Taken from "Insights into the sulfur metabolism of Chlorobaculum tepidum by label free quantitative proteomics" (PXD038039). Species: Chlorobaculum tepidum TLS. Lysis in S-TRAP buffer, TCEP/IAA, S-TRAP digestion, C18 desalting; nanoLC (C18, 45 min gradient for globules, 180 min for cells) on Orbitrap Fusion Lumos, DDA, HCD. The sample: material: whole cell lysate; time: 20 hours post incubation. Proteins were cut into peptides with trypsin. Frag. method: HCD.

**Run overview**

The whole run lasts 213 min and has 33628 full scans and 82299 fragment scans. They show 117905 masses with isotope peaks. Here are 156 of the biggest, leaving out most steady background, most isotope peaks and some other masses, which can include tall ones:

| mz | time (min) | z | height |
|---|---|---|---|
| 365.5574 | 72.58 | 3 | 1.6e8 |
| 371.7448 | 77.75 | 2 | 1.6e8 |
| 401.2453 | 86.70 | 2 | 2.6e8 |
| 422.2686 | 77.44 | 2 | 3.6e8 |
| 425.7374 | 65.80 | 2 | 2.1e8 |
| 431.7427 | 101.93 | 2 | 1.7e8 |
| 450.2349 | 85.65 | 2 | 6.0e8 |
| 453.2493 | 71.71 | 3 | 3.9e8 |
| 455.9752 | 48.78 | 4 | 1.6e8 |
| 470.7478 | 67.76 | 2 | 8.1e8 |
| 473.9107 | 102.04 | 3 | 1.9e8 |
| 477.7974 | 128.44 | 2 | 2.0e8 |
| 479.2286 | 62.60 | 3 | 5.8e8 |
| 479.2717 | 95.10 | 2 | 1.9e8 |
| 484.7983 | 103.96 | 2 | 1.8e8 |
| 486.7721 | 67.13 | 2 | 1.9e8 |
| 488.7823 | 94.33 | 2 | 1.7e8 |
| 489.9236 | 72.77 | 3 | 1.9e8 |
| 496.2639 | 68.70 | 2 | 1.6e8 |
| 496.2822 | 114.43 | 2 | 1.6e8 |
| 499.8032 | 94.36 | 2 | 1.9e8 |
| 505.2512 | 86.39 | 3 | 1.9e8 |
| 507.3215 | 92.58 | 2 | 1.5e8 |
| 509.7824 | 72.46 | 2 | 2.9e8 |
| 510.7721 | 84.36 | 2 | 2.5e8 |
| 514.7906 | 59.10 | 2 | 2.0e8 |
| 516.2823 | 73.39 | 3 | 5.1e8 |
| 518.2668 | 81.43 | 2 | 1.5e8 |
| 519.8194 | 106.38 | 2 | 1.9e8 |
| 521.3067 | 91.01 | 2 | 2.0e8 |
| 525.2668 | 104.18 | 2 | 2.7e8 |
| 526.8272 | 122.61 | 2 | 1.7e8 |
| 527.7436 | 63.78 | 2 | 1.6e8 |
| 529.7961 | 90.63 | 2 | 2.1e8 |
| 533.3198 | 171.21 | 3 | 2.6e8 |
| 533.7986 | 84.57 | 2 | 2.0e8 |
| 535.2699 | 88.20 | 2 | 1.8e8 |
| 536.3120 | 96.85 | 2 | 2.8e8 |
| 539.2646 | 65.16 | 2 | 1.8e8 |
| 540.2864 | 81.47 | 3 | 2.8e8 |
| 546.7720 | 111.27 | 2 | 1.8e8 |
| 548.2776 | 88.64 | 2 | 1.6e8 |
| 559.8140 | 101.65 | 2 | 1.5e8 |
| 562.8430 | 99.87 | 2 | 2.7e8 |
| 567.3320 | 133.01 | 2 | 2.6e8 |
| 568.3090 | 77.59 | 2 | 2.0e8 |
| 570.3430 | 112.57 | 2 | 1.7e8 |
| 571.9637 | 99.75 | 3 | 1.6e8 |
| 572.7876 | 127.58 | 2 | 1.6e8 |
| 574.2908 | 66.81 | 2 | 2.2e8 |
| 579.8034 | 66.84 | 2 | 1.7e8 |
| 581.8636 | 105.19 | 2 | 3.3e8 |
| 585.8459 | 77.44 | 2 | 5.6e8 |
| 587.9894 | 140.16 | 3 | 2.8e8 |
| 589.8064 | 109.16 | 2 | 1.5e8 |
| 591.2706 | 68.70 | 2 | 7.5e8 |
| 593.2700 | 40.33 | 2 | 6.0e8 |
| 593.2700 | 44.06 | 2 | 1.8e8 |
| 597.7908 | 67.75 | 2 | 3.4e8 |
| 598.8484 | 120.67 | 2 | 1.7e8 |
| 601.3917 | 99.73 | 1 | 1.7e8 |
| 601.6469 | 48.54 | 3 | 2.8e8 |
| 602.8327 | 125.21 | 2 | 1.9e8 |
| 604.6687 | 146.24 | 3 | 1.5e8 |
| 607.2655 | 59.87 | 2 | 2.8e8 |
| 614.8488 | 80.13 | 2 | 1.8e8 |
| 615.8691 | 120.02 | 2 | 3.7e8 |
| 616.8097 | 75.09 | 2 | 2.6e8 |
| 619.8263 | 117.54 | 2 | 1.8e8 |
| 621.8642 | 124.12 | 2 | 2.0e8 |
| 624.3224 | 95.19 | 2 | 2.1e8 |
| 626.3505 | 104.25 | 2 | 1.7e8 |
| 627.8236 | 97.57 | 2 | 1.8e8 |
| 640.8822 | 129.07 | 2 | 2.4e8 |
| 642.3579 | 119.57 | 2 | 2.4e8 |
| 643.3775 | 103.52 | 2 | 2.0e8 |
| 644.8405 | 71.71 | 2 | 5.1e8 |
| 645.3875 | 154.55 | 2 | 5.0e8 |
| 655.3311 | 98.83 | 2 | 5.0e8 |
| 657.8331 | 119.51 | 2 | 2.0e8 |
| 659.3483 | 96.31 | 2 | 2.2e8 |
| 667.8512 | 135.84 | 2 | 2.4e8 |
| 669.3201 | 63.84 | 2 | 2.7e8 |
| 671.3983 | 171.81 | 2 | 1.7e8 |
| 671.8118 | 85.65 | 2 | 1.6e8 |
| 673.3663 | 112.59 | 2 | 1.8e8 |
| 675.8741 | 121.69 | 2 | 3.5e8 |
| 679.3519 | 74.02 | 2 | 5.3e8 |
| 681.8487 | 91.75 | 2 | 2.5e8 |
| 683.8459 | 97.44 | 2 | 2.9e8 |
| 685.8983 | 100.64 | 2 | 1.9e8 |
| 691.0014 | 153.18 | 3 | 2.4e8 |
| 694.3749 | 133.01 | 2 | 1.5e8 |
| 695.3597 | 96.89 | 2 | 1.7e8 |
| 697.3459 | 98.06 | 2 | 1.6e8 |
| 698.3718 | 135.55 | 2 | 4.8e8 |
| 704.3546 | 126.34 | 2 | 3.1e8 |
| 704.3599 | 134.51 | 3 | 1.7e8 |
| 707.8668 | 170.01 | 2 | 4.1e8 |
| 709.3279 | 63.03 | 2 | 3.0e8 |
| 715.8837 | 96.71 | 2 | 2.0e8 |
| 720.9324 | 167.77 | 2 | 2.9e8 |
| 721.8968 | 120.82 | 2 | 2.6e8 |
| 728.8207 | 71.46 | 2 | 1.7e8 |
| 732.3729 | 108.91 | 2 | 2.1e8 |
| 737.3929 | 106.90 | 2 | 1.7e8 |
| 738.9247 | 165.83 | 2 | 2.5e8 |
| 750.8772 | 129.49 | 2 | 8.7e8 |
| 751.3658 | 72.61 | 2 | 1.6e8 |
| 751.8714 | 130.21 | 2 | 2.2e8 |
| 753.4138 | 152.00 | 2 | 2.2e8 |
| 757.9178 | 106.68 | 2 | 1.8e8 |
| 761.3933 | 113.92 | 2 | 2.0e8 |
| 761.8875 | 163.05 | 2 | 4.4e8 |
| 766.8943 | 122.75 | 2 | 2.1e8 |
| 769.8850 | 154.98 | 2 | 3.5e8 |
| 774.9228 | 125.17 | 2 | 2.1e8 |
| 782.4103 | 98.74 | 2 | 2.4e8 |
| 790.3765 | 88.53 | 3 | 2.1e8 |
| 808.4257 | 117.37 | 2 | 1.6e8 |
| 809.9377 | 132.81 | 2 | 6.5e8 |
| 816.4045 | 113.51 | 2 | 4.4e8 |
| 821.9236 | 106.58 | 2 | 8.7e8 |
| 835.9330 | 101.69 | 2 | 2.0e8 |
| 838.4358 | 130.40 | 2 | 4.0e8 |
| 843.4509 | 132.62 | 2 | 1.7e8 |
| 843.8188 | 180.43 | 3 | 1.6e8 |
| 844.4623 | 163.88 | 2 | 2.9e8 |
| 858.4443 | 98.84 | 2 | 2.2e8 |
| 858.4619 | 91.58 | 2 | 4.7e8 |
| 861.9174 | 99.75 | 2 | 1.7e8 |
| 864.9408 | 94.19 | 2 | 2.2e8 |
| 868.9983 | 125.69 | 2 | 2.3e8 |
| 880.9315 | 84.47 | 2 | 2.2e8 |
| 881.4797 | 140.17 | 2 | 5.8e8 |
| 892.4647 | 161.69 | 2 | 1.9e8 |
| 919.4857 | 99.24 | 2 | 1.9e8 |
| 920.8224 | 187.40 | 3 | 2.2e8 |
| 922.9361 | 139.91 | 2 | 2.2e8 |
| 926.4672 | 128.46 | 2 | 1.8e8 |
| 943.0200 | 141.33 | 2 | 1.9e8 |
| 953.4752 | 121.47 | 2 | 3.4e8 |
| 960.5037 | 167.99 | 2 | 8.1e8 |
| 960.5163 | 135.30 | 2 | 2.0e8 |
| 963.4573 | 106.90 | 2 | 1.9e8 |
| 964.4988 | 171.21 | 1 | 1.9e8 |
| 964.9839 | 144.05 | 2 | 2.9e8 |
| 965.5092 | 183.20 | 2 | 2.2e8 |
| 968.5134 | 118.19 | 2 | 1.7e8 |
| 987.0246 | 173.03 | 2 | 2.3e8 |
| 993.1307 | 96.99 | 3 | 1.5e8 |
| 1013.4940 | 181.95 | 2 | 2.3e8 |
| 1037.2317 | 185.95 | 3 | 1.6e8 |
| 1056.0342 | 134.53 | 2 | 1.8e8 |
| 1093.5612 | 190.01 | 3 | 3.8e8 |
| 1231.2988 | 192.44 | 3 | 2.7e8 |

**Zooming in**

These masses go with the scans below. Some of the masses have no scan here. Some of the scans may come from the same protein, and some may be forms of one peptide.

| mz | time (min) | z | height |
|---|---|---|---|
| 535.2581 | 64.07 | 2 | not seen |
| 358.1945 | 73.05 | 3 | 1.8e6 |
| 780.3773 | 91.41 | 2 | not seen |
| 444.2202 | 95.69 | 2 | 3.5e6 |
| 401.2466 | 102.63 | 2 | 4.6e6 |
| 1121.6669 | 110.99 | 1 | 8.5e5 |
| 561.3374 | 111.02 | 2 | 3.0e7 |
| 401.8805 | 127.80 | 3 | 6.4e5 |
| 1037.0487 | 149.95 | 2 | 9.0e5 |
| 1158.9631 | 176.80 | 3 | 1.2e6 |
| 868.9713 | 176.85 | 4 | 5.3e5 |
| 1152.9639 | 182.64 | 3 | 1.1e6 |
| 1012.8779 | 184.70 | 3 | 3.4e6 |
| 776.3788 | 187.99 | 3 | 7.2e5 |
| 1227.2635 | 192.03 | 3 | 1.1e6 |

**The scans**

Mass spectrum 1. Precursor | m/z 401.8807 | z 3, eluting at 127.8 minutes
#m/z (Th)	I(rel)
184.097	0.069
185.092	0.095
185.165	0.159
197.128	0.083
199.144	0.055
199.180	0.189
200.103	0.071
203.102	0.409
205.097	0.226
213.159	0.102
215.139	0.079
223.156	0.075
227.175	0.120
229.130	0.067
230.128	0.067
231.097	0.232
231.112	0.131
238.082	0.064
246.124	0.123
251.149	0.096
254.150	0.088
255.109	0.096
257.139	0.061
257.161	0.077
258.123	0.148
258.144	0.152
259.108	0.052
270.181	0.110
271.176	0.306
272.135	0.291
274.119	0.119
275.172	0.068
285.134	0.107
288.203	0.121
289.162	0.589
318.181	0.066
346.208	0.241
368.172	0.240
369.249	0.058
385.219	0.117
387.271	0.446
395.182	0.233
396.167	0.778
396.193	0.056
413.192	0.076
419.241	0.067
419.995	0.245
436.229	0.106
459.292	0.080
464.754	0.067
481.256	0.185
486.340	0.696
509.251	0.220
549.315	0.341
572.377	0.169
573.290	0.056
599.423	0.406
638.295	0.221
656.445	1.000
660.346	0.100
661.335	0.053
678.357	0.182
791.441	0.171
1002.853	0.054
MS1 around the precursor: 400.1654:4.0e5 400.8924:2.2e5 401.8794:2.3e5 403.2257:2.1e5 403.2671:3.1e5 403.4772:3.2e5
Ion assignments:
  289.162 y2 +NR
  549.315 y4 +FL
  678.357 y5 +E
  791.441 y6 +L
  464.754 y7++ +H
  413.192 b3 +QFH
  272.135 y2-NH3
  385.219 y3-NH3
  660.346 y5-H2O
  661.335 y5-NH3
  258.123 b2-H2O
  259.108 b2-NH3
  395.182 b3-H2O
  396.167 b3-NH3
  509.251 b4-NH3
  638.295 b5-NH3
Matches:
- QFHLEFLNR (prob. 99%)
Protein: THUMP-like domain-containing protein (CT0100, Q8KG68)

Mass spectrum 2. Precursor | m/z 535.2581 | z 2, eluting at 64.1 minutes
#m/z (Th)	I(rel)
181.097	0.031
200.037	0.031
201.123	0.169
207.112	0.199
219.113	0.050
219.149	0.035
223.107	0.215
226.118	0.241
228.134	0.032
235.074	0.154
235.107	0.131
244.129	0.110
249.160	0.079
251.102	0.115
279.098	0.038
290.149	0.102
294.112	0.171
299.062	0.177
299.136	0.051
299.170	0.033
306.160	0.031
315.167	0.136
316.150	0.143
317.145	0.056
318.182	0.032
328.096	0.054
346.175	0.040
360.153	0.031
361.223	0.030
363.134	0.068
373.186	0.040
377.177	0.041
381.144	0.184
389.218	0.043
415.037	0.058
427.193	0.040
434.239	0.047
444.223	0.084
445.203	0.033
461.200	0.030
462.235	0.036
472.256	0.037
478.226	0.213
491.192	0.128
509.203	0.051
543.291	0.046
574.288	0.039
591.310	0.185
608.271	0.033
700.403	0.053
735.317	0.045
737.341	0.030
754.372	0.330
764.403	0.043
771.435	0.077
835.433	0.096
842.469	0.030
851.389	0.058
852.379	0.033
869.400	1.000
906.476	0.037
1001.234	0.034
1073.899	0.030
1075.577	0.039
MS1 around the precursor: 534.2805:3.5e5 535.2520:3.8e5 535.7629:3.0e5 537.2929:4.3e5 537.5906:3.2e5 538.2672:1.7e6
Ion assignments:
  290.149 y2 +DR
  377.177 y3 +S
  478.226 y4 +T
  591.310 y5 +L
  754.372 y6 +Y
  869.400 y7 +D
  201.123 b2 +TV
  316.150 b3 +D
  360.153 y3-NH3
  737.341 y6-NH3
  851.389 y7-H2O
  852.379 y7-NH3
  461.200 b4-H2O
  574.288 b5-H2O
Matches:
- TVDYLTSDR (prob. 90%)
Protein: THUMP-like domain-containing protein (CT0100, Q8KG68)
Probable second peptide in the scan: ATAAFVQSM(+15.99)Q (2+), giving b3 244.129, y2 294.112, b4 315.167, y3 381.144, b5 462.235, y4 509.203, y5 608.271

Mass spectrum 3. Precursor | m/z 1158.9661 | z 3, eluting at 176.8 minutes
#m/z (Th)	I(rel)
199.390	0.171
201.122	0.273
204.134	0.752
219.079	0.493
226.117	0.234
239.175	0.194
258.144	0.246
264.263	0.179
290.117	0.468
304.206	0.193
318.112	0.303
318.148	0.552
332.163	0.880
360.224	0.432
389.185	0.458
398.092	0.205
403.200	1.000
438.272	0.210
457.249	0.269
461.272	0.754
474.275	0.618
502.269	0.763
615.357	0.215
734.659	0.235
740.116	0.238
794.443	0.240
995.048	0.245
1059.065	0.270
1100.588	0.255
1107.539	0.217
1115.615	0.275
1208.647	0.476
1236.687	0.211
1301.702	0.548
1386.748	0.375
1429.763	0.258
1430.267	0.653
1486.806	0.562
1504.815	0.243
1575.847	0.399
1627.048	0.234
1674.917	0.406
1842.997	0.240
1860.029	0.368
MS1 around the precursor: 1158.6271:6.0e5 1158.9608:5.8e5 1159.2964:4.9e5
Ion assignments:
  204.134 y2 +GK
  360.224 y4 +GV
  461.272 y5 +T
  794.443 y8 +YGI
  1504.815 y14
  1575.847 y15 +A
  1674.917 y16 +V
  1059.065 y20++
  1208.647 y23++ +GEI
  1301.702 y25++ +SV
  1386.748 y27++ +GL
  1430.267 y28++ +S
  332.163 b3 +LAM(+15.99)
  403.200 b4 +A
  502.269 b5 +V
  615.357 b6 +L
  1115.615 b12
  438.272 b5-CH4SO
  474.275 a5
  201.122 int(LS)
  219.079 int(AM(+15.99))
  258.144 int(LSG)
  290.117 int(AM(+15.99)A)
  318.148 int(M(+15.99)AV)
  389.185 int(AM(+15.99)AV)
Matches:
- LAM(+15.99)AVLSGLSVGEIQ(+0.98)EAIVANRPETLYGITGVGK at M+1 (prob. 80%)
- LAM(+15.99)AVLSGLSVGEIQEAIVAN(+0.98)RPETLYGITGVGK at M+1 (prob. 10%)
Protein: Holliday junction branch migration complex subunit RuvA (ruvA, Q8KFR0)

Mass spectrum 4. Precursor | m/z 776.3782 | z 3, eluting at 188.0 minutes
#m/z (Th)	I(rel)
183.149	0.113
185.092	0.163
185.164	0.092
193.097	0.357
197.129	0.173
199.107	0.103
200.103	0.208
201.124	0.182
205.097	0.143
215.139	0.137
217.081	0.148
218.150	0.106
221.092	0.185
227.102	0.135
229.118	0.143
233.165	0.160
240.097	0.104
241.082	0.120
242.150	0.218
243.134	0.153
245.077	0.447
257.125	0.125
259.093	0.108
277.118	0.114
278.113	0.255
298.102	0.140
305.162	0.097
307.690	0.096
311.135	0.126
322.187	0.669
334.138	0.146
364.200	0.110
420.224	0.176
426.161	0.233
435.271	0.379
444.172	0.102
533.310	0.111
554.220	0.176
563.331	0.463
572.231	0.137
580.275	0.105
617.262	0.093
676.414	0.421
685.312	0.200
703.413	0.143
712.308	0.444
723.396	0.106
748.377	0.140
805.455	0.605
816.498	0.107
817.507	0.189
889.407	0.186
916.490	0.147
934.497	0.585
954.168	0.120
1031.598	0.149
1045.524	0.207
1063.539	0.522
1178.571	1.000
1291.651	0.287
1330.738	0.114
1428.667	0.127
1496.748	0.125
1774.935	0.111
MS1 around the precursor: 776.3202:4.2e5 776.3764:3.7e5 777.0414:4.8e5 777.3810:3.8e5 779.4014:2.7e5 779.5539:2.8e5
Ion assignments:
  322.187 y2 +FR
  435.271 y3 +L
  563.331 y4 +Q
  676.414 y5 +L
  805.455 y6 +E
  934.497 y7 +E
  1063.539 y8 +E
  1178.571 y9 +D
  1291.651 y10 +L
  748.377 y12++ +GF
  245.077 b2 +ED
  444.172 b4 +AQ
  572.231 b5 +Q
  685.312 b6 +L
  889.407 b8 +FG
  305.162 y2-NH3
  916.490 y7-H2O
  1045.524 y8-H2O
  298.102 b3-H2O
  426.161 b4-H2O
  554.220 b5-H2O
  217.081 a2
  200.103 int(AQ)
  201.124 int(LD-CO)
  205.097 int(FG)
  215.139 int(EL-CO)
  229.118 int(LD)
  241.082 int(EE-H2O)
  242.150 int(QL)
  243.134 int(EL)
  257.125 int(QQ)
  259.093 int(EE)
Matches:
- EDAQQLFGFLDEEELQLFR (prob. 99%)
Protein: Holliday junction branch migration complex subunit RuvA (ruvA, Q8KFR0)
Probable second peptide in the scan: GYGIEDVIGLLWSK (2+), giving b2 221.092, b3 278.113, y3 420.224, y4 533.310, y6 703.413, y7 816.498

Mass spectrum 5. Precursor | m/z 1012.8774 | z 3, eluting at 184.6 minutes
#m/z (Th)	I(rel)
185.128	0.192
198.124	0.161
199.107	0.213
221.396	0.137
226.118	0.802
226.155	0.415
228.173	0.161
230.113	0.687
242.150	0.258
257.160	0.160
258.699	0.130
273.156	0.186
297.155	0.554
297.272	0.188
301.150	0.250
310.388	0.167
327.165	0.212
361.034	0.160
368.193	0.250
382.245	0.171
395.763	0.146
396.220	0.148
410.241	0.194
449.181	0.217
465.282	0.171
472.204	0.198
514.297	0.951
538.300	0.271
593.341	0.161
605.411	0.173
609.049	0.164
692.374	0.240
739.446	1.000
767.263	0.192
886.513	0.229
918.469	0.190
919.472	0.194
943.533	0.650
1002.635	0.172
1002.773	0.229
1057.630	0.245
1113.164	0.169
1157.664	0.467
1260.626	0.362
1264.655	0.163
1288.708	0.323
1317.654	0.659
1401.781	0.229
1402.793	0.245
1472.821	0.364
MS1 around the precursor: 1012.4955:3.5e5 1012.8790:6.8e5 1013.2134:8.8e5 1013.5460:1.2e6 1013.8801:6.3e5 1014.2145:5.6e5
Ion assignments:
  514.297 y5
  739.446 y7 +PK
  886.513 y8 +F
  943.533 y9 +G
  1157.664 y11 +TL
  1288.708 y12 +M
  1401.781 y13 +L
  1472.821 y14 +A
  230.113 b3 +TAG
  301.150 b4 +A
  257.160 y2-H2O
  692.374 b8-H2O
  273.156 a4
  226.118 int(GAP)
  297.155 int(APQ)
  368.193 int(APQA)
  410.241 int(PQAL)
  465.282 int(PKPAA)
  472.204 int(LNED)
  538.300 int(PQALQ)
  593.341 int(PKPAAQ)
  1402.793 y13 isotope
Matches:
- TAGAPQALQLNEDALAALMTLGFPKPAAQK (prob. 90%)
Protein: Holliday junction branch migration complex subunit RuvA (ruvA, Q8KFR0)

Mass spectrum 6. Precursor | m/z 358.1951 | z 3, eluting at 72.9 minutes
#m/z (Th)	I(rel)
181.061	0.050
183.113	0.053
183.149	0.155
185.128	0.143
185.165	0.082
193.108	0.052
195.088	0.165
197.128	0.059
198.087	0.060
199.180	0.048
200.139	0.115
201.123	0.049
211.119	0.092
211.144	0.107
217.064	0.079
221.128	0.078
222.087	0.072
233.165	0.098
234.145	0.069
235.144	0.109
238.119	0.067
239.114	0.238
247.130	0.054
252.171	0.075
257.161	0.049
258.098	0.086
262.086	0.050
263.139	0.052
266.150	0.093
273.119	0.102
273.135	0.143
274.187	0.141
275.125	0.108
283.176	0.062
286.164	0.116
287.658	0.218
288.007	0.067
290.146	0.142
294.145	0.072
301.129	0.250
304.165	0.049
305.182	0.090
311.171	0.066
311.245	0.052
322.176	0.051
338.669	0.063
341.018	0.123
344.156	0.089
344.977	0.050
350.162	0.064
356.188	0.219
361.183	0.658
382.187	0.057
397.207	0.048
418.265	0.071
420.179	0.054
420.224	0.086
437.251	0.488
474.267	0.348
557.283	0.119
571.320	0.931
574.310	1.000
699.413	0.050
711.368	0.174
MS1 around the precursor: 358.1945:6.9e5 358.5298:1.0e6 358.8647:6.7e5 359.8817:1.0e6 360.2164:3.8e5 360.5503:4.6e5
Ion assignments:
  274.187 y2 +VR
  437.251 y3 +Y
  574.310 y4 +H
  287.658 y4++
  711.368 y5 +H
  356.188 y5++
  257.161 y2-NH3
  420.224 y3-NH3
  557.283 y4-NH3
  233.165 a2
Matches:
- LFTHHYVR (prob. 99%)
Protein: Holliday junction branch migration complex subunit RuvA (ruvA, Q8KFR0)
Probable second peptide in the scan: M(+15.99)NLKPLADR (3+), giving b2 262.086, y2 290.146, y3 361.183, y4 474.267, y5 571.320, y6 699.413

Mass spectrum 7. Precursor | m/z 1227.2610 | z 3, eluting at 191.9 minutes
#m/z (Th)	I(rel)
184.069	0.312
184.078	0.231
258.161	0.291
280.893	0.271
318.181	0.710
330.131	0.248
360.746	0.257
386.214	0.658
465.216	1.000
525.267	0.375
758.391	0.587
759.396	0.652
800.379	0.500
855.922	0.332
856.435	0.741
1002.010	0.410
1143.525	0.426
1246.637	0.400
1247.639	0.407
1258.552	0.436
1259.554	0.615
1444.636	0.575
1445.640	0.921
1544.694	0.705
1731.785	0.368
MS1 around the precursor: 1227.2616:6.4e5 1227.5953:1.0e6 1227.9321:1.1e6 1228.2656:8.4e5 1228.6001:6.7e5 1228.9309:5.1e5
Ion assignments:
  386.214 y4
  800.379 y8
  1143.525 y11 +QNT
  1258.552 y12 +D
  1444.636 y13 +W
  318.181 b3 +FGL
  465.216 b4 +M(+15.99)
  758.391 b7 +PPV
  330.131 int(AEE)
  525.267 int(PLNAE)
  1259.554 y12 isotope
  1445.640 y13 isotope
Matches:
- FGLM(+15.99)PPVPLNAEELNAVAAWVWDQNTGGNWGPGR (prob. 60%)
- something unlisted (prob. 40%)
Protein: C-type cytochrome, putative (CT2026, Q8KAX5), if the peptide is right

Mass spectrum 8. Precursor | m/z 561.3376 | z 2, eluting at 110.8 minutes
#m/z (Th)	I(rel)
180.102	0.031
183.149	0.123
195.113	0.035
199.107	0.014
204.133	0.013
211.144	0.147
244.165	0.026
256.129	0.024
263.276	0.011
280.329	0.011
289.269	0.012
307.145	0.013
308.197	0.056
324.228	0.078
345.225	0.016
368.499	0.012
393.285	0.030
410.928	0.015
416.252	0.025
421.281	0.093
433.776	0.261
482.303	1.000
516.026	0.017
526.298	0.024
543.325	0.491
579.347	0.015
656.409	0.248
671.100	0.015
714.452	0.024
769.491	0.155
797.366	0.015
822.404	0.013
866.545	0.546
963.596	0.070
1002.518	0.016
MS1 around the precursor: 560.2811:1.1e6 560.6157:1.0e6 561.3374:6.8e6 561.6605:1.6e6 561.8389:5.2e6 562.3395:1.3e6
Ion assignments:
  543.325 y5
  656.409 y6 +L
  769.491 y7 +I
  866.545 y8 +P
  433.776 y8++
  963.596 y9 +P
  482.303 y9++
  256.129 b3 +SAP
  579.347 b6 +PIL
  526.298 y5-NH3
  183.149 int(PI-CO)
  195.113 int(PP)
  211.144 int(PI)
  308.197 int(PPI)
  324.228 int(PIL)
  421.281 int(PPIL)
Matches:
- SAPPILPISAR (prob. 99%)
Protein: C-type cytochrome, putative (CT2026, Q8KAX5)

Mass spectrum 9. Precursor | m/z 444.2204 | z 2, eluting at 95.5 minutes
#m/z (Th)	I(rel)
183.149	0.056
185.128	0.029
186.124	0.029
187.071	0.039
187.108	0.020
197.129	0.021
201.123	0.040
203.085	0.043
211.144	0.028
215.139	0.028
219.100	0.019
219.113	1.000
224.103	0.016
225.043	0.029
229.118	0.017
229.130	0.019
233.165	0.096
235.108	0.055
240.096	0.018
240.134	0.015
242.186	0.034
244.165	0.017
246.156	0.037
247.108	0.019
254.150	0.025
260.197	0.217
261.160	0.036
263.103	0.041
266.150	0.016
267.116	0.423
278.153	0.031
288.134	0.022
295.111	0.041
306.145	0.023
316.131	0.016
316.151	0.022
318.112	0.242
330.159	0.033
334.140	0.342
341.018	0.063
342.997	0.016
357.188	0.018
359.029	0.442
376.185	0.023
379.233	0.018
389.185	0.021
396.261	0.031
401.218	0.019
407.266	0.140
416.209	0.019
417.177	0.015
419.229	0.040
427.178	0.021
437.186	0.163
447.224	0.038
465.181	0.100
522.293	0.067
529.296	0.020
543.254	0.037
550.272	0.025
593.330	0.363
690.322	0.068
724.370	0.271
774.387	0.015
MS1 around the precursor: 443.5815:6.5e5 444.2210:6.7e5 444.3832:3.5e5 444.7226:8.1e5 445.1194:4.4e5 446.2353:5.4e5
Ion assignments:
  260.197 y2 +IK
  407.266 y3 +F
  522.293 y4 +D
  593.330 y5 +A
  724.370 y6 +M
  295.111 b2 +YM
  242.186 y2-H2O
  267.116 a2
  318.112 int(MAD)
  334.140 int(ADF)
  376.185 int(DFI)
  447.224 int(ADFI)
  465.181 int(MADF)
Matches:
- YMADFIK (prob. 99%)
Protein: C-type cytochrome, putative (CT2026, Q8KAX5)

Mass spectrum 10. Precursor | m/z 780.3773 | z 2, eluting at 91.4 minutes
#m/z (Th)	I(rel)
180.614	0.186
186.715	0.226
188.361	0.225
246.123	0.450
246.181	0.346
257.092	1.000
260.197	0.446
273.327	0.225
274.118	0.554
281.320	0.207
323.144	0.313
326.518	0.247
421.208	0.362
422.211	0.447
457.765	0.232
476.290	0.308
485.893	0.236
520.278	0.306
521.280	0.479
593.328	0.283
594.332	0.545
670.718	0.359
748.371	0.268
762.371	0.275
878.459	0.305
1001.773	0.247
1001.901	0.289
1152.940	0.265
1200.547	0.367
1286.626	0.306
Ion assignments: nothing assigned
Matches: no peptide assigned

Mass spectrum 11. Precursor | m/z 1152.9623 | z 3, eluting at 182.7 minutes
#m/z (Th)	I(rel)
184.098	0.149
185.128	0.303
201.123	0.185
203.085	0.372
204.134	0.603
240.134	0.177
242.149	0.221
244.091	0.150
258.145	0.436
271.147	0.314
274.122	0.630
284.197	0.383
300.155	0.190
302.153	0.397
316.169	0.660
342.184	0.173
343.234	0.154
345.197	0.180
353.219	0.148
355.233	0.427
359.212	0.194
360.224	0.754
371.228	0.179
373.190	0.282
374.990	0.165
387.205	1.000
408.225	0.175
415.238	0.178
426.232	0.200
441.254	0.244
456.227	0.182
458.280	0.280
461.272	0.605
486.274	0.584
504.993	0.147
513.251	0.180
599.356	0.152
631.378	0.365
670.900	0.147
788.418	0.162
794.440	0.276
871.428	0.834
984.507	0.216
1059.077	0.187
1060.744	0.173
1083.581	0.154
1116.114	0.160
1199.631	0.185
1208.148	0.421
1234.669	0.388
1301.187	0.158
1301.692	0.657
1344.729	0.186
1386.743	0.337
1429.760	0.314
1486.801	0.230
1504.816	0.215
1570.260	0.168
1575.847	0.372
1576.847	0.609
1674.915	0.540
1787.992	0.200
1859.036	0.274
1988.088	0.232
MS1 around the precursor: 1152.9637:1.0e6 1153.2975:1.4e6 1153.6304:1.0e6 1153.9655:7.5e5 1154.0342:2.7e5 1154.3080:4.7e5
Ion assignments:
  204.134 y2 +GK
  360.224 y4 +GV
  461.272 y5 +T
  631.378 y7 +GI
  794.440 y8 +Y
  1234.669 y12
  1504.816 y14 +NR
  1575.847 y15 +A
  1674.915 y16 +V
  1787.992 y17 +I
  1859.036 y18 +A
  1988.088 y19 +E
  1208.148 y23++
  1301.187 y25++ +SV
  1429.760 y28++ +SGL
  185.128 b2 +LA
  316.169 b3 +M
  387.205 b4 +A
  486.274 b5 +V
  599.356 b6 +L
  1486.801 y14-H2O
  1199.631 y23-NH3++
  359.212 a4
  458.280 a5
  201.123 int(LS)
  203.085 int(AM)
  240.134 int(LSG-H2O)
  242.149 int(IQ)
  258.145 int(LSG)
  274.122 int(AMA)
  284.197 int(AVL)
  300.155 int(GEI)
  302.153 int(MAV)
  355.233 int(AIVA)
  371.228 int(AVLS)
  373.190 int(AMAV)
  415.238 int(MAVL)
  441.254 int(VANR)
  1576.847 y15 isotope
Matches:
- LAMAVLSGLSVGEIQEAIVANRPETLYGITGVGK (prob. 99%)
Protein: Holliday junction branch migration complex subunit RuvA (ruvA, Q8KFR0)

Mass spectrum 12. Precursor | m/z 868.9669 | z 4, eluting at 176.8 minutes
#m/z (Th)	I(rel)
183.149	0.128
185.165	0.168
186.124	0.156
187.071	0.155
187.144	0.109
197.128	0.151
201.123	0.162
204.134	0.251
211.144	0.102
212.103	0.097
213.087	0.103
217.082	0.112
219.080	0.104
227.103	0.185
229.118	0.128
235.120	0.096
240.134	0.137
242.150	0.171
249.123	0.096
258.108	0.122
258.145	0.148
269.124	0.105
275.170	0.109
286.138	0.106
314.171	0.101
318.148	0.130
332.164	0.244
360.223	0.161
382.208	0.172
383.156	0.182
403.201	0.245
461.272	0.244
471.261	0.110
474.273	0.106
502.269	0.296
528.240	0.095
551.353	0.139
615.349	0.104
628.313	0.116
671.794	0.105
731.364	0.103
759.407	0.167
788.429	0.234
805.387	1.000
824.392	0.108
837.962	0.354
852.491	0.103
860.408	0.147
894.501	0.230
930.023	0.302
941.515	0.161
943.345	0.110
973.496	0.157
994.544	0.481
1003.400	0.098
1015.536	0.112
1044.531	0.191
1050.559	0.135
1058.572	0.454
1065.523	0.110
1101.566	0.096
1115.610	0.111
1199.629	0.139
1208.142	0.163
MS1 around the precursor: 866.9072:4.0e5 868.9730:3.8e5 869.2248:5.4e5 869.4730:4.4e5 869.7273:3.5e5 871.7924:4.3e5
Against scan 11, the neutral mass is about 15.97 Da heavier. Shared peaks include that scan's y2, y4, y5 and y23++.
Ion assignments:
  204.134 y2 +GK
  360.223 y4 +GV
  461.272 y5 +T
  788.429 y15++
  837.962 y16++ +V
  894.501 y17++ +I
  930.023 y18++ +A
  994.544 y19++ +E
  1208.142 y23++
  332.164 b3 +LAM(+15.99)
  403.201 b4 +A
  502.269 b5 +V
  615.349 b6 +L
  759.407 b8 +SG
  1115.610 b12
  186.124 y2-H2O
  1199.629 y23-NH3++
  551.353 b6-CH4SO
  941.515 b10-H2O
  474.273 a5
  240.134 int(LSG-H2O)
  258.145 int(LSG)
  286.138 int(VGE)
  314.171 int(EAI)
  318.148 int(M(+15.99)AV)
Matches:
- LAM(+15.99)AVLSGLSVGEIQEAIVANRPETLYGITGVGK (prob. 90%)
Protein: Holliday junction branch migration complex subunit RuvA (ruvA, Q8KFR0)

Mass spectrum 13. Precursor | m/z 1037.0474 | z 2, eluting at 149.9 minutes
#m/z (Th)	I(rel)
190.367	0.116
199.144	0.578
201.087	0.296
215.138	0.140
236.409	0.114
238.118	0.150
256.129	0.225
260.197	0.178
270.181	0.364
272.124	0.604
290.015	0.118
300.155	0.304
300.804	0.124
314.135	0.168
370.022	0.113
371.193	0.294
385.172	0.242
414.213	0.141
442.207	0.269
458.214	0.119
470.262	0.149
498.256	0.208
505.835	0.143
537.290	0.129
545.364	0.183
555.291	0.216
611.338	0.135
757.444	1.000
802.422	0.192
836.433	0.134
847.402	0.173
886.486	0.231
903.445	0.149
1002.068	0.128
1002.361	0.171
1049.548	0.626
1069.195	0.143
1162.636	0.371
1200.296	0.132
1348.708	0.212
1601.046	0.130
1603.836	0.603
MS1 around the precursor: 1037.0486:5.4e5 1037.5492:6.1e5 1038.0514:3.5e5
Ion assignments:
  260.197 y2 +IK
  545.364 y5 +TAI
  757.444 y7 +PD
  886.486 y8 +E
  1049.548 y9 +Y
  1162.636 y10 +L
  1348.708 y11 +W
  1603.836 y14 +PGT
  802.422 y14++
  199.144 b2 +VV
  270.181 b3 +A
  470.262 b5 +EA
  201.087 int(AE)
  238.118 int(PGT-H2O)
  256.129 int(PGT)
  272.124 int(AEA)
  300.155 int(VAE)
  314.135 int(PDT)
  371.193 int(VAEA)
  385.172 int(PDTA)
  442.207 int(PGTW)
  498.256 int(PDTAI)
  555.291 int(PGTWL)
  611.338 int(PDTAII)
Matches:
- VVAEAPGTWLYEPDTAIIK (prob. 99%)
Protein: THUMP-like domain-containing protein (CT0100, Q8KG68)

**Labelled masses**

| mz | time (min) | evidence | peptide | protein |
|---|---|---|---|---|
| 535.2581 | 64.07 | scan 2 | TVDYLTSDR | THUMP-like domain-containing protein (Q8KG68) |
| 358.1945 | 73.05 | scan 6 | LFTHHYVR | ruvA |
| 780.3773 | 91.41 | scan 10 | unlabelled | - |
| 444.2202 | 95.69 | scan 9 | YMADFIK | C-type cytochrome, putative (Q8KAX5) |
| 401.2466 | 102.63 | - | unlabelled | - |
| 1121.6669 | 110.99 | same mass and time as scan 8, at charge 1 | SAPPILPISAR | C-type cytochrome, putative (Q8KAX5) |
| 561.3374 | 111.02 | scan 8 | SAPPILPISAR | C-type cytochrome, putative (Q8KAX5) |
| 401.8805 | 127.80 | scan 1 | QFHLEFLNR | THUMP-like domain-containing protein (Q8KG68) |
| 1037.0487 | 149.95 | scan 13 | VVAEAPGTWLYEPDTAIIK | THUMP-like domain-containing protein (Q8KG68) |
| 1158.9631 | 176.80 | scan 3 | LAM(+15.99)AVLSGLSVGEIQ(+0.98)EAIVANRPETLYGITGVGK at M+1 (uncertain) | ruvA |
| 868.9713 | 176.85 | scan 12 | LAM(+15.99)AVLSGLSVGEIQEAIVANRPETLYGITGVGK | ruvA |
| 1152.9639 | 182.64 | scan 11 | LAMAVLSGLSVGEIQEAIVANRPETLYGITGVGK | ruvA |
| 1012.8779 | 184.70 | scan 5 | TAGAPQALQLNEDALAALMTLGFPKPAAQK | ruvA |
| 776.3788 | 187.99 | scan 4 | EDAQQLFGFLDEEELQLFR | ruvA |
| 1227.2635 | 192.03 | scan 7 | FGLM(+15.99)PPVPLNAEELNAVAAWVWDQNTGGNWGPGR (uncertain) | C-type cytochrome, putative (Q8KAX5), if the peptide is right |

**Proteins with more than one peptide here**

- Scans 1, 2 and 13: 3 peptides of THUMP-like domain-containing protein (CT0100, Q8KG68). These scans cover residues 273-291 and 301-318 of its 399 residues.
- Scans 3, 4, 5, 6, 11 and 12: 4 peptides of Holliday junction branch migration complex subunit RuvA (ruvA, Q8KFR0). These scans cover residues 47-73, 85-118 and 143-172 of its 201 residues.
- Scans 8 and 9: 2 peptides of C-type cytochrome, putative (CT2026, Q8KAX5). These scans cover residues 66-76 and 90-96 of its 156 residues. Scan 7 may belong here too.